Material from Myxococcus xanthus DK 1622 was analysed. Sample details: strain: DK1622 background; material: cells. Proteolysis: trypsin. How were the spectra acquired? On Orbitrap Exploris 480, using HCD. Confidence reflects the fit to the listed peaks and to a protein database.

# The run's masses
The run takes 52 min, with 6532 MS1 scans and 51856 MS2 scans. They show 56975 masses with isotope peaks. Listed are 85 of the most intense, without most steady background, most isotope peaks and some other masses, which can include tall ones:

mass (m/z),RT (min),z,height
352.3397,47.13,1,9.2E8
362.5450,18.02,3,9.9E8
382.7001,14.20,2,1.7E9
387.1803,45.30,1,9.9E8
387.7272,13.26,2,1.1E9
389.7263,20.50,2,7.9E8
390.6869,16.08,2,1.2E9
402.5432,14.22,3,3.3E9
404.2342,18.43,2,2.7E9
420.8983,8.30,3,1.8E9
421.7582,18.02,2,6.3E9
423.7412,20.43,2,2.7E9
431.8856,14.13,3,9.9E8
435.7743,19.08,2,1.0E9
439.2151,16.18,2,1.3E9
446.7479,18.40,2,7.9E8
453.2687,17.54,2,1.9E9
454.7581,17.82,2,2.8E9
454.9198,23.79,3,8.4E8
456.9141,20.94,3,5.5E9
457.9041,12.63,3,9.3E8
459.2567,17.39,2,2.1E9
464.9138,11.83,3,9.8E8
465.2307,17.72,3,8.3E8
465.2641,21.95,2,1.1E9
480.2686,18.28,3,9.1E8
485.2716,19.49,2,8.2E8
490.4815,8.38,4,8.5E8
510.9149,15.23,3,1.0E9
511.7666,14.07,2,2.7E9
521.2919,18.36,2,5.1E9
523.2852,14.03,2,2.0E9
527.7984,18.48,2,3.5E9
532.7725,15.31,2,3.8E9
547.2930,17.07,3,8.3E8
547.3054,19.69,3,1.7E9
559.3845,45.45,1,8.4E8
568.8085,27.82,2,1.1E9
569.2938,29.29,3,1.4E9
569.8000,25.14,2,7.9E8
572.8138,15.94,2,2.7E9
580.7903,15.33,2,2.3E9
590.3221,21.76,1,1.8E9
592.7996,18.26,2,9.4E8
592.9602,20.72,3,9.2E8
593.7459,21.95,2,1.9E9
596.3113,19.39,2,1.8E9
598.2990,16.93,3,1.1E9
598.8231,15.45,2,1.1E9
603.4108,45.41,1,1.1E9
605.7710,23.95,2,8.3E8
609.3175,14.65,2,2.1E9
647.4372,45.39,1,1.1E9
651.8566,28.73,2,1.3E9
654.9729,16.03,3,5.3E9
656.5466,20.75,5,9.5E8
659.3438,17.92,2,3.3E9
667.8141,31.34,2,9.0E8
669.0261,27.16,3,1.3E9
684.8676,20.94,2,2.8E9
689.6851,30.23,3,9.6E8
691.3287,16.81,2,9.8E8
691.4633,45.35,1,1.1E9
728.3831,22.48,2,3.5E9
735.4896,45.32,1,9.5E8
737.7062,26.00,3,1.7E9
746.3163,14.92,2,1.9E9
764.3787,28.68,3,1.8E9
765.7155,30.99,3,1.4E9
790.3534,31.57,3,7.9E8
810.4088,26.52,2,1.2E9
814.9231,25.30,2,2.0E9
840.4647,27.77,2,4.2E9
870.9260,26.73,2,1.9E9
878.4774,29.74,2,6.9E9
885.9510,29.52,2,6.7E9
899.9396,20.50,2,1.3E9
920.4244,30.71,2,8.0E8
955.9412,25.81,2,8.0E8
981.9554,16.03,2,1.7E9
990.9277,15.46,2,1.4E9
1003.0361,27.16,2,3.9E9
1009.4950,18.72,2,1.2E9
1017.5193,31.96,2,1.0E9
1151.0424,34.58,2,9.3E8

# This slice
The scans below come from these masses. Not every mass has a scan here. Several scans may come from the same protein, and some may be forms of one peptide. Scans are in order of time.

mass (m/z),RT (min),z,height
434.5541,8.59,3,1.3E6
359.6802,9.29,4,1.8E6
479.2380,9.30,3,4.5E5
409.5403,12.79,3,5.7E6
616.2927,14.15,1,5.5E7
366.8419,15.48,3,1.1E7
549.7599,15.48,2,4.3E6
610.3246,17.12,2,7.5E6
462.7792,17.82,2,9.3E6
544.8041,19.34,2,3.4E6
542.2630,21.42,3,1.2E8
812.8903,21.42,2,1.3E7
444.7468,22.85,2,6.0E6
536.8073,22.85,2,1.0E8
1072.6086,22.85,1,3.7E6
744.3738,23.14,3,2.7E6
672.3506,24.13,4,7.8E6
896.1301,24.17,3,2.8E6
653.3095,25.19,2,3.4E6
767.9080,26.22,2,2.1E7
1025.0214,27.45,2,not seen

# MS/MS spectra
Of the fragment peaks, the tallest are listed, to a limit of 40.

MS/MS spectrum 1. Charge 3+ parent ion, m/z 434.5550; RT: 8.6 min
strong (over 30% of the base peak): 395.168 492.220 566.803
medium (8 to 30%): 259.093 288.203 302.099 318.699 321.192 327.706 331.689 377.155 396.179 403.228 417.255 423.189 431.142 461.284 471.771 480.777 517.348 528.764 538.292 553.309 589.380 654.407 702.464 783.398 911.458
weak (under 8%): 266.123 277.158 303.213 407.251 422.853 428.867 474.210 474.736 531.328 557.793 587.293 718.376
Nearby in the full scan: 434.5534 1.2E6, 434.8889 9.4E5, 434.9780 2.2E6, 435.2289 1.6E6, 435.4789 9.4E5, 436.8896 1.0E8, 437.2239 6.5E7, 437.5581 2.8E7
Assignments: 553.31: y(5), 277.16: y(5)++, 783.40: y(7) +TE, 911.46: y(9) +GA
Candidates:
#1 GVYAGATEPTHAK, likely
Protein: LarA-like N-terminal domain-containing protein (MXAN_1529, Q1DC42), if the peptide is right

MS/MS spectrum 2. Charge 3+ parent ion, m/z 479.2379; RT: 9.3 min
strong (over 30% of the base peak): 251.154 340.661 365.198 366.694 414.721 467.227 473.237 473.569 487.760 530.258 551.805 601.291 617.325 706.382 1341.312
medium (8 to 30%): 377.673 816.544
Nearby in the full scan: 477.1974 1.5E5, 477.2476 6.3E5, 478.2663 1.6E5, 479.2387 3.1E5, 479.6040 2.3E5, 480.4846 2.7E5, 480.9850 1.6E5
Assignments: 467.23: y(3) +YER, 366.69: y(5)++ +HK, 487.76: y(7)++ +LE, 551.81: y(8)++ +K, 617.33: y(9)++ +M, 473.24: p-H2O+++, 473.57: p-NH3+++
Candidates:
#1 DSMKLEHKYER, near certain
Protein: LarA-like N-terminal domain-containing protein (MXAN_1529, Q1DC42)

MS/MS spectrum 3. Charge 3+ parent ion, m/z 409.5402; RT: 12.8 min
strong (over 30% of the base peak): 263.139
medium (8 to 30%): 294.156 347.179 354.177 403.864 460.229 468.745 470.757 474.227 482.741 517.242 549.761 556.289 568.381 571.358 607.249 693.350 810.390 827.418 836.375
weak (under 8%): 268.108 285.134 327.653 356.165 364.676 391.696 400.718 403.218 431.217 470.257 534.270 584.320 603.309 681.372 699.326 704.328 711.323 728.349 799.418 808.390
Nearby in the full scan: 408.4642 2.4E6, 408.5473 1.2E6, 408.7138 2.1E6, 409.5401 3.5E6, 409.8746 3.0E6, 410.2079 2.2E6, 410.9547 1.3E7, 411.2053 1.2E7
Assignments: 263.14: y(2) +PF, 556.29: y(5) +GVH, 693.35: y(6) +H, 347.18: y(6)++, 549.76: y(10)++, 534.27: b(5), 728.35: b(7) +HG, 364.68: b(7)++, 827.42: b(8) +V, 482.74: b(9)++ +H, 354.18: b(4)-NH3, 517.24: b(5)-NH3, 327.65: b(6)-NH3++, 711.32: b(7)-NH3, 356.17: b(7)-NH3++, 810.39: b(8)-NH3, 474.23: b(9)-NH3++, 799.42: a(8), 403.86: p-NH3+++, 294.16: int(HGV), 431.22: int(HGVH)
Candidates:
#1 KGNAYHGVHPF, near certain
Protein: LarA-like N-terminal domain-containing protein (MXAN_1529, Q1DC42)

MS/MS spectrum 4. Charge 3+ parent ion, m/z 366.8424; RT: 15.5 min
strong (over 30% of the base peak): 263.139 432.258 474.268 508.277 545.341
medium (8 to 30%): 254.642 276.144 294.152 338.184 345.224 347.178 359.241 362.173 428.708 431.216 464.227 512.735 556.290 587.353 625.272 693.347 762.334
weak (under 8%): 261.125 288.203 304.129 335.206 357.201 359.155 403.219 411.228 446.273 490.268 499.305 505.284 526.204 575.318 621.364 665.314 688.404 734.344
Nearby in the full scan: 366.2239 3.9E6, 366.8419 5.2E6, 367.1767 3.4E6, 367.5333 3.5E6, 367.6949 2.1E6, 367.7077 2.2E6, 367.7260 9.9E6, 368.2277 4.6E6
Relative to scan 3, the neutral mass is about 128.09 Da lighter. Shared peaks include scan 3's y(2), y(5), y(6) and y(6)++.
Assignments: 263.14: y(2) +PF, 556.29: y(5) +GVH, 693.35: y(6) +H, 347.18: y(6)++, 428.71: y(7)++ +Y, 464.23: y(8)++ +A, 512.74: y(9)-NH3++, 526.20: b(5)-NH3, 431.22: int(HGVH)
Candidates:
#1 GNAYHGVHPF, near certain
Protein: LarA-like N-terminal domain-containing protein (MXAN_1529, Q1DC42)

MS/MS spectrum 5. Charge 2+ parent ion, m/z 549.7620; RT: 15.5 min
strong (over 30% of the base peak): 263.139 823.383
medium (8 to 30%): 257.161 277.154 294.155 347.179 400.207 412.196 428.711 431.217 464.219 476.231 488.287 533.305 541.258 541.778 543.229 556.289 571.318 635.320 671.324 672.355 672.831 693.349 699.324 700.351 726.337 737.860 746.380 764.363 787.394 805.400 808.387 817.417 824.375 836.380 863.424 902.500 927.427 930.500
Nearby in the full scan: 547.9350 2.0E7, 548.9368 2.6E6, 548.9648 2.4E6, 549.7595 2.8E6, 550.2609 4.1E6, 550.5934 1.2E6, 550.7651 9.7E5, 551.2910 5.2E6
Same neutral mass as scan 4, in a different charge state and at about the same time. Shared peaks include that scan's y(2), y(5), y(6), y(6)++, y(7)++ and y(8)++.
Assignments: 263.14: y(2) +PF, 556.29: y(5) +GVH, 693.35: y(6) +H, 347.18: y(6)++, 428.71: y(7)++ +Y, 464.22: y(8)++ +A, 543.23: b(5), 699.32: b(7) +GV, 836.38: b(8) +H, 671.32: a(7), 808.39: a(8), 294.16: int(HGV), 431.22: int(HGVH)
Candidates:
#1 GNAYHGVHPF, near certain
Protein: LarA-like N-terminal domain-containing protein (MXAN_1529, Q1DC42)

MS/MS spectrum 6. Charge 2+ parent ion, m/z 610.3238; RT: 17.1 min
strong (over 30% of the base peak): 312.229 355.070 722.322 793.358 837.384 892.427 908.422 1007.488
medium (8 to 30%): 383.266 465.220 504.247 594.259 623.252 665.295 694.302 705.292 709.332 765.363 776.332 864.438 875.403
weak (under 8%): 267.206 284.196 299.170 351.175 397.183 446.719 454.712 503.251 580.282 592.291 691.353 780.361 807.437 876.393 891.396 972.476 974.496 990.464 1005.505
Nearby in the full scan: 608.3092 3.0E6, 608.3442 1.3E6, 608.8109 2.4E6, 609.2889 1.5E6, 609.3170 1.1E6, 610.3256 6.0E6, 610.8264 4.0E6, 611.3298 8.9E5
Assignments: 580.28: y(5), 709.33: y(6) +E, 780.36: y(7) +A, 837.38: y(8) +G, 908.42: y(9) +A, 454.71: y(9)++, 1007.49: y(10) +V, 504.25: y(10)++, 312.23: b(3) +VIV, 383.27: b(4) +A, 1005.51: b(10), 503.25: b(10)++, 891.40: y(9)-NH3, 990.46: y(10)-NH3, 284.20: int(IVA), 299.17: int(VAGA), 351.18: int(NHV), 465.22: int(NNHV)
Candidates:
#1 VIVAGAENNHVP, near certain
Protein: LarA-like N-terminal domain-containing protein (MXAN_1529, Q1DC42)

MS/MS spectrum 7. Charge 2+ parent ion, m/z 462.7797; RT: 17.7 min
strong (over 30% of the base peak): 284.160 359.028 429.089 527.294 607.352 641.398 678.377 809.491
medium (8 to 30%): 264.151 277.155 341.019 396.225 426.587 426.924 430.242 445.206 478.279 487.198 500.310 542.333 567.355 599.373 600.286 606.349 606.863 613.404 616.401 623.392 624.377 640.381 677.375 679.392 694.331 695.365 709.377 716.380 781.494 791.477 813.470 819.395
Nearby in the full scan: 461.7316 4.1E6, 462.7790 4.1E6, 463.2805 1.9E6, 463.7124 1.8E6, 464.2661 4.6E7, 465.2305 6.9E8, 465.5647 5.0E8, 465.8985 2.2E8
Assignments: 284.16: y(3) +PAP, 542.33: b(5), 641.40: b(6) +V, 809.49: b(8) +PA, 623.39: b(6)-H2O, 624.38: b(6)-NH3, 791.48: b(8)-H2O, 613.40: a(6), 781.49: a(8)
Candidates:
#1 KVLNSVPAP, toss-up
Protein: LarA-like N-terminal domain-containing protein (MXAN_1529, Q1DC42), if the peptide is right

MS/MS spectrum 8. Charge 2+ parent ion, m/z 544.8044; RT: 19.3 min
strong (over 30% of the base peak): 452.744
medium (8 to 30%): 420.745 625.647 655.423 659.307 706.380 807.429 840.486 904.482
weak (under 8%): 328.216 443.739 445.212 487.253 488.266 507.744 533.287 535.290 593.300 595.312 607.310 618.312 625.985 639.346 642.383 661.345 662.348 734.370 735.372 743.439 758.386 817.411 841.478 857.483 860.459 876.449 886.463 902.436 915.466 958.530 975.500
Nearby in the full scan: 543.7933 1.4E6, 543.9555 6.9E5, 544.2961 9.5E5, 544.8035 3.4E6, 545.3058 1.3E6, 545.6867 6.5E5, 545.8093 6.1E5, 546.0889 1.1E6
Assignments: 607.31: y(5), 706.38: y(6) +V, 807.43: y(7) +T, 904.48: y(8) +P, 452.74: y(8)++, 488.27: y(9)++ +A, 642.38: y(6)-CH4SO, 840.49: y(8)-CH4SO, 886.46: y(8)-H2O, 420.75: y(8)-CH4SO++, 443.74: y(8)-H2O++, 445.21: int(PTVM[+15.9949]), 659.31: int(PTVM[+15.9949]VD)
Candidates:
#1 IAPTVM[+15.9949]VDVK, near certain
Protein: LarA-like N-terminal domain-containing protein (MXAN_1529, Q1DC42)

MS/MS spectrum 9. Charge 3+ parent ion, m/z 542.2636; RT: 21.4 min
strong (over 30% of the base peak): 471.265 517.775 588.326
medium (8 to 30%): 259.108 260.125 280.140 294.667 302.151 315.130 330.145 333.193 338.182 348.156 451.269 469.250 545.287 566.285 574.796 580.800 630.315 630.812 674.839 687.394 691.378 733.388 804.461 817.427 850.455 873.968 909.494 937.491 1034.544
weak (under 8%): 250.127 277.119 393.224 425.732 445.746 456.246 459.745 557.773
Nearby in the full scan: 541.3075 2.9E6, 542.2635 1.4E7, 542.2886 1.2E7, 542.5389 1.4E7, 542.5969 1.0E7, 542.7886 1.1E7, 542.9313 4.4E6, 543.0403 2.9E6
Assignments: 338.18: y(2) +YR, 451.27: y(3) +L, 588.33: y(4) +H, 294.67: y(4)++, 687.39: y(5) +V, 850.46: y(6) +Y, 425.73: y(6)++, 937.49: y(7) +S, 469.25: y(7)++, 1034.54: y(8) +P, 517.78: y(8)++, 574.80: y(9)++ +N, 674.84: y(11)++ +AE, 277.12: b(2) +EF, 348.16: b(3) +A, 566.29: y(9)-NH3++, 630.32: y(10)-H2O++, 630.81: y(10)-NH3++, 259.11: b(2)-H2O, 330.15: b(3)-H2O, 315.13: int(AEN)
Candidates:
#1 EFAENPSYVHLYR, near certain
Protein: LarA-like N-terminal domain-containing protein (MXAN_1529, Q1DC42)

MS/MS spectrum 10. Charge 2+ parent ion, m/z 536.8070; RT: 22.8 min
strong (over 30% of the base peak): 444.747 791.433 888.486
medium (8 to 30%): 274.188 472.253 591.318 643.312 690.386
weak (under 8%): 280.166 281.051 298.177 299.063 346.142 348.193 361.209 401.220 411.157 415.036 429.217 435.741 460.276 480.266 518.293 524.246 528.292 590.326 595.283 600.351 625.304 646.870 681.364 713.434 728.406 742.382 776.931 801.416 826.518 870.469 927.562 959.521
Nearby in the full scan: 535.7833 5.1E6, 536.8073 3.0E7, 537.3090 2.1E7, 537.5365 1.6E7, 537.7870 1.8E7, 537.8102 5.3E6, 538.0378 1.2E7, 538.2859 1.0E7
Against scan 8, this peptide measures about 15.99 Da lighter. Moved by the same mass, divided by the ion's charge: that scan's y(5) to 591.32, y(6) to 690.39, y(7) to 791.43, y(8) to 888.49, y(8)++ to 444.75.
Assignments: 361.21: y(3) +DVK, 460.28: y(4) +V, 591.32: y(5) +M, 690.39: y(6) +V, 791.43: y(7) +T, 888.49: y(8) +P, 444.75: y(8)++, 959.52: y(9) +A, 480.27: y(9)++, 870.47: y(8)-H2O, 435.74: y(8)-H2O++, 528.29: p-NH3++, 280.17: int(PTV-H2O), 298.18: int(PTV), 346.14: int(MVD), 429.22: int(PTVM), 643.31: int(PTVMVD)
Candidates:
#1 IAPTVMVDVK, near certain
Protein: LarA-like N-terminal domain-containing protein (MXAN_1529, Q1DC42)
Probably mixed in: SHADLAPYIDHTLLKPEAR (4+), giving 472.25: y(4), 524.25: b(5), 595.28: b(6), 600.35: y(5), 713.43: y(6), 826.52: y(7), 927.56: y(8)

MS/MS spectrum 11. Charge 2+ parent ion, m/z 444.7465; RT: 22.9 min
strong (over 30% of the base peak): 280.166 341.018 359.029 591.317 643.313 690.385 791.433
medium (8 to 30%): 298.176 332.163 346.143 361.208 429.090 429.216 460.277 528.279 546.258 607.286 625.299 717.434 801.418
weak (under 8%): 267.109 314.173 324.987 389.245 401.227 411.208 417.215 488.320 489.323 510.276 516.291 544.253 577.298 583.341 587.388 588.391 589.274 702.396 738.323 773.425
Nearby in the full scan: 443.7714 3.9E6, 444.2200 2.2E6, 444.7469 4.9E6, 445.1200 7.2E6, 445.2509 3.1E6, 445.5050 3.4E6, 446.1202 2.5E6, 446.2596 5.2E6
Relative to scan 10, the neutral mass is about 184.12 Da lighter. The two peak together, so the shorter may have broken off the longer in the ion source. Shared peaks include scan 10's y(3), y(4), y(5), y(6) and y(7).
Assignments: 361.21: y(3) +DVK, 460.28: y(4) +V, 591.32: y(5) +M, 690.39: y(6) +V, 791.43: y(7) +T, 298.18: b(3) +PTV, 429.22: b(4) +M, 643.31: b(6) +VD, 773.43: y(7)-H2O, 280.17: b(3)-H2O, 411.21: b(4)-H2O, 510.28: b(5)-H2O, 625.30: b(6)-H2O, 314.17: int(VDV), 332.16: int(TVM), 346.14: int(MVD)
Candidates:
#1 PTVMVDVK, near certain
Protein: LarA-like N-terminal domain-containing protein (MXAN_1529, Q1DC42)

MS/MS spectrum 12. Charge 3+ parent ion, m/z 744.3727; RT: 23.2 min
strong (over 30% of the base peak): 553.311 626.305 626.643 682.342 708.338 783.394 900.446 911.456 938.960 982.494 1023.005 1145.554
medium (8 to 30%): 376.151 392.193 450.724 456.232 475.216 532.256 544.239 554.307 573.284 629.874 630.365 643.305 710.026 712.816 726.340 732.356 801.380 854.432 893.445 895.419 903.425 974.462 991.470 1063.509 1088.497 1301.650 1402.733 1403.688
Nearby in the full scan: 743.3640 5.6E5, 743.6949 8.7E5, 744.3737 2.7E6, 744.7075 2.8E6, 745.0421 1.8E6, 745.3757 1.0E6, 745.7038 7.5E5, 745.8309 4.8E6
Assignments: 553.31: y(5), 682.34: y(6) +E, 783.39: y(7) +T, 854.43: y(8) +A, 911.46: y(9) +G, 456.23: y(9)++, 982.49: y(10) +A, 1145.55: y(11) +Y, 573.28: y(11)++, 1301.65: y(13) +GV, 938.96: y(18)++, 974.46: y(19)++ +A, 1023.01: y(20)++ +P, 893.45: y(9)-H2O, 376.15: int(PYD), 475.22: int(PYDV), 544.24: int(PAPYD), 643.31: int(PAPYDV)
Candidates:
#1 SVPAPYDVTGVYAGATEPTHAK, near certain
Protein: LarA-like N-terminal domain-containing protein (MXAN_1529, Q1DC42)

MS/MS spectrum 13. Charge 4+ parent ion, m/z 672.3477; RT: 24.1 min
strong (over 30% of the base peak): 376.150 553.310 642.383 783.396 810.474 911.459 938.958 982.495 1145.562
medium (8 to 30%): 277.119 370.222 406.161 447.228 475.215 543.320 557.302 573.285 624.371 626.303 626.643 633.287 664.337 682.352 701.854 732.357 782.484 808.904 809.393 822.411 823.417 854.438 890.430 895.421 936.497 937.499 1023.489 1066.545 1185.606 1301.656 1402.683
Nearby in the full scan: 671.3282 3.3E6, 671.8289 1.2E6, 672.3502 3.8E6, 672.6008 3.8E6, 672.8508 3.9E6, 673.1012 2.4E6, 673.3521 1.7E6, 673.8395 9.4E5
Against scan 12, the neutral mass is about 455.27 Da heavier. Recurring here: scan 12's y(7), y(8), y(9), y(10), y(11), y(11)++, y(13) and y(18)++.
Assignments: 553.31: y(5), 682.35: y(6) +E, 783.40: y(7) +T, 854.44: y(8) +A, 911.46: y(9) +G, 982.50: y(10) +A, 1145.56: y(11) +Y, 573.29: y(11)++, 1301.66: y(13) +GV, 1402.68: y(14) +T, 701.85: y(14)++, 808.90: y(16)++ +DV, 890.43: y(17)++ +Y, 938.96: y(18)++ +P, 626.30: y(18)+++, 543.32: b(5), 642.38: b(6) +V, 370.22: b(7)++ +P, 810.47: b(8) +A, 1185.61: b(11) +PYD, 664.34: y(6)-H2O, 447.23: y(9)-H2O++, 624.37: b(6)-H2O, 376.15: int(PYD), 633.29: int(PYDVTG), 626.64: y(18)+++ isotope
Candidates:
#1 KVLN[+0.9840]SVPAPYDVTGVYAGATEPTHAK, very likely
Protein: LarA-like N-terminal domain-containing protein (MXAN_1529, Q1DC42)

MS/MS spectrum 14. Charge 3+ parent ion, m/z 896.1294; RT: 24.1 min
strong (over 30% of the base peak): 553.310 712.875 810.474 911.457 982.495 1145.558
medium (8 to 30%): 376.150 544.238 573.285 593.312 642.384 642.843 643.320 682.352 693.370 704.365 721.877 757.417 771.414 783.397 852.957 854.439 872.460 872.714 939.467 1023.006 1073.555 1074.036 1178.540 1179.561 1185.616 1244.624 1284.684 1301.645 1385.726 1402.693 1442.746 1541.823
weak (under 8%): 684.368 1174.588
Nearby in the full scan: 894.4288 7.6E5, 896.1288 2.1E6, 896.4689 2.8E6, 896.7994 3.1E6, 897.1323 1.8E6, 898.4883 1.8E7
Same neutral mass as scan 13, in a different charge state and at about the same time. Recurring here: scan 13's y(7), y(8), y(9), y(10), y(11), y(11)++, y(13) and y(14).
Assignments: 553.31: y(5), 682.35: y(6) +E, 783.40: y(7) +T, 854.44: y(8) +A, 911.46: y(9) +G, 982.50: y(10) +A, 1145.56: y(11) +Y, 573.29: y(11)++, 1244.62: y(12) +V, 1301.65: y(13) +G, 1402.69: y(14) +T, 1023.01: y(20)++, 642.38: b(6), 810.47: b(8) +PA, 1185.62: b(11) +PYD, 593.31: b(11)++, 1284.68: b(12) +V, 642.84: b(12)++, 1385.73: b(13) +T, 693.37: b(13)++, 1442.75: b(14) +G, 721.88: b(14)++, 1541.82: b(15) +V, 771.41: b(15)++, 852.96: b(16)++ +Y, 684.37: b(13)-H2O++, 712.88: b(14)-H2O++, 376.15: int(PYD), 544.24: int(PAPYD)
Candidates:
#1 KVLN[+0.9840]SVPAPYDVTGVYAGATEPTHAK, very likely
Protein: LarA-like N-terminal domain-containing protein (MXAN_1529, Q1DC42)

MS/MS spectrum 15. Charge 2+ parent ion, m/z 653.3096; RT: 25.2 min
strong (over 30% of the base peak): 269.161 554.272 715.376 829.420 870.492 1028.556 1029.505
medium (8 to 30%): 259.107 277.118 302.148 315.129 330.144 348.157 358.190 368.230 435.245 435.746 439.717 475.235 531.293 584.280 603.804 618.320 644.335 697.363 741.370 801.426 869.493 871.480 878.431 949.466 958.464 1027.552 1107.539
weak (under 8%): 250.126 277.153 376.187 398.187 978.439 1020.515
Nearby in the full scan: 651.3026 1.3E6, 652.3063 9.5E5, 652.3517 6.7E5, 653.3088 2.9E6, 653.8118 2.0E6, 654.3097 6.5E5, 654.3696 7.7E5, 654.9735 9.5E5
Against scan 9, this peptide measures about 319.16 Da lighter. The peaks in common include that scan's b(2) and b(3). Moved by the same mass: scan 9's y(4) to 269.16 (y(2) here), y(5) to 368.23 (y(3) here), y(6) to 531.29 (y(4) here), y(7) to 618.32 (y(5) here), y(8) to 715.38 (y(6) here).
Assignments: 269.16: y(2) +HL, 368.23: y(3) +V, 531.29: y(4) +Y, 618.32: y(5) +S, 715.38: y(6) +P, 358.19: y(6)++, 829.42: y(7) +N, 958.46: y(8) +E, 1029.51: y(9) +A, 277.12: b(2) +EF, 348.16: b(3) +A, 697.36: y(6)-H2O, 259.11: b(2)-H2O, 330.14: b(3)-H2O, 315.13: int(AEN), 584.28: int(PSYVH)
Candidates:
#1 EFAENPSYVHL, near certain
Protein: LarA-like N-terminal domain-containing protein (MXAN_1529, Q1DC42)

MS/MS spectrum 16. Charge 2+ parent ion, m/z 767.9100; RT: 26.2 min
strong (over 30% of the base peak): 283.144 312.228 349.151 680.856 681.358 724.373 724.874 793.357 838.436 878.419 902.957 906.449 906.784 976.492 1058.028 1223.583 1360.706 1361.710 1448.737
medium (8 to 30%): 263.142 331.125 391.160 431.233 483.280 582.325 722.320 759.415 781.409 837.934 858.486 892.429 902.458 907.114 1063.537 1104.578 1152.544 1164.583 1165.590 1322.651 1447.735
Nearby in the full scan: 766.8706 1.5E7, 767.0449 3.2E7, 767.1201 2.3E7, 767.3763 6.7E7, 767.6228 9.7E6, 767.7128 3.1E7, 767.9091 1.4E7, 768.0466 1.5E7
Compared with scan 6, this peptide measures about 315.17 Da heavier. Recurring here: that scan's b(3). Moved by the same mass: that scan's y(8) to 1152.54 (y(11) here), y(9) to 1223.58 (y(12) here), y(10) to 1322.65 (y(13) here).
Assignments: 263.14: y(2) +LM, 431.23: y(4) +PA, 781.41: y(7) +NHV, 1152.54: y(11), 1223.58: y(12) +A, 1322.65: y(13) +V, 312.23: b(3) +VIV, 1104.58: b(11), 878.42: y(8)-NH3
Candidates:
#1 VIVAGAENNHVPALM, likely
Protein: LarA-like N-terminal domain-containing protein (MXAN_1529, Q1DC42), if the peptide is right

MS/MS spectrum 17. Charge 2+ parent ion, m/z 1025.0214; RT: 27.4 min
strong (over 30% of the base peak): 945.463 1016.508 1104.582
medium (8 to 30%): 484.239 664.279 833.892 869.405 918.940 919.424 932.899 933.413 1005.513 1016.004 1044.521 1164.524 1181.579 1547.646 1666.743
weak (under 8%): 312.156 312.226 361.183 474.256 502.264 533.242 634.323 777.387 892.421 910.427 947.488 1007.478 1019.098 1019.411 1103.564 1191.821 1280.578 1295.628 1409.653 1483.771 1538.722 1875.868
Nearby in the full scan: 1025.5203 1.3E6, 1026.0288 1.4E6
Compared with scan 6, this peptide measures about 829.40 Da heavier. Recurring here: that scan's b(3) and b(10). Shifted by that mass, divided by the ion's charge: scan 6's y(5) to 1409.65 (y(12) here), y(6) to 1538.72 (y(13) here), y(9)++ to 869.41 (y(16)++ here), y(10)++ to 918.94 (y(17)++ here).
Assignments: 533.24: y(4), 664.28: y(5) +M, 777.39: y(6) +L, 945.46: y(8) +PA, 1044.52: y(9) +V, 1181.58: y(10) +H, 1295.63: y(11) +N, 1409.65: y(12) +N, 1538.72: y(13) +E, 1666.74: y(15) +GA, 833.89: y(15)++, 869.41: y(16)++ +A, 918.94: y(17)++ +V, 312.23: b(3) +VIV, 1005.51: b(10), 1104.58: b(11) +V, 910.43: y(17)-NH3++, 1016.00: p-H2O++, 1016.51: p-NH3++
Candidates:
#1 VIVAGAENNHVPALMGWDR, near certain
Protein: LarA-like N-terminal domain-containing protein (MXAN_1529, Q1DC42)

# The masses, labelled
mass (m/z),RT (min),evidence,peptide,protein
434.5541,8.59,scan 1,GVYAGATEPTHAK (uncertain),"LarA-like N-terminal domain-containing protein (Q1DC42), if the peptide is right"
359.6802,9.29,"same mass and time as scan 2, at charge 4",DSMKLEHKYER,LarA-like N-terminal domain-containing protein (Q1DC42)
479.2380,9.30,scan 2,DSMKLEHKYER,LarA-like N-terminal domain-containing protein (Q1DC42)
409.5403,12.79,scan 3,KGNAYHGVHPF,LarA-like N-terminal domain-containing protein (Q1DC42)
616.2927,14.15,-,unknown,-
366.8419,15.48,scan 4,GNAYHGVHPF,LarA-like N-terminal domain-containing protein (Q1DC42)
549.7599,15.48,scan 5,GNAYHGVHPF,LarA-like N-terminal domain-containing protein (Q1DC42)
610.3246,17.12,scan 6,VIVAGAENNHVP,LarA-like N-terminal domain-containing protein (Q1DC42)
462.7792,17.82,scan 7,KVLNSVPAP (uncertain),"LarA-like N-terminal domain-containing protein (Q1DC42), if the peptide is right"
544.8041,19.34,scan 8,IAPTVM[+15.9949]VDVK,LarA-like N-terminal domain-containing protein (Q1DC42)
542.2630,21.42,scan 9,EFAENPSYVHLYR,LarA-like N-terminal domain-containing protein (Q1DC42)
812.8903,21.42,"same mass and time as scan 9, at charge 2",EFAENPSYVHLYR,LarA-like N-terminal domain-containing protein (Q1DC42)
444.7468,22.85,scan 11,PTVMVDVK,LarA-like N-terminal domain-containing protein (Q1DC42)
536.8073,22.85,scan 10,IAPTVMVDVK,LarA-like N-terminal domain-containing protein (Q1DC42)
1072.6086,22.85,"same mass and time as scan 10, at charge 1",IAPTVMVDVK,LarA-like N-terminal domain-containing protein (Q1DC42)
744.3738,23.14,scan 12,SVPAPYDVTGVYAGATEPTHAK,LarA-like N-terminal domain-containing protein (Q1DC42)
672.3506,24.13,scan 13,KVLN[+0.9840]SVPAPYDVTGVYAGATEPTHAK,LarA-like N-terminal domain-containing protein (Q1DC42)
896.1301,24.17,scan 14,KVLN[+0.9840]SVPAPYDVTGVYAGATEPTHAK,LarA-like N-terminal domain-containing protein (Q1DC42)
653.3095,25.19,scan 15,EFAENPSYVHL,LarA-like N-terminal domain-containing protein (Q1DC42)
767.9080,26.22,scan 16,VIVAGAENNHVPALM (uncertain),"LarA-like N-terminal domain-containing protein (Q1DC42), if the peptide is right"
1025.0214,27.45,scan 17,VIVAGAENNHVPALMGWDR,LarA-like N-terminal domain-containing protein (Q1DC42)

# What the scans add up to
- Scans 2, 3, 4, 5, 6, 8, 9, 10, 11, 12, 13, 14, 15 and 17: 11 peptides of LarA-like N-terminal domain-containing protein (MXAN_1529, Q1DC42). These scans cover residues 312-337, 433-467, 483-501 and 527-536 of its 536 residues. Scans 1, 7 and 16 may belong here too.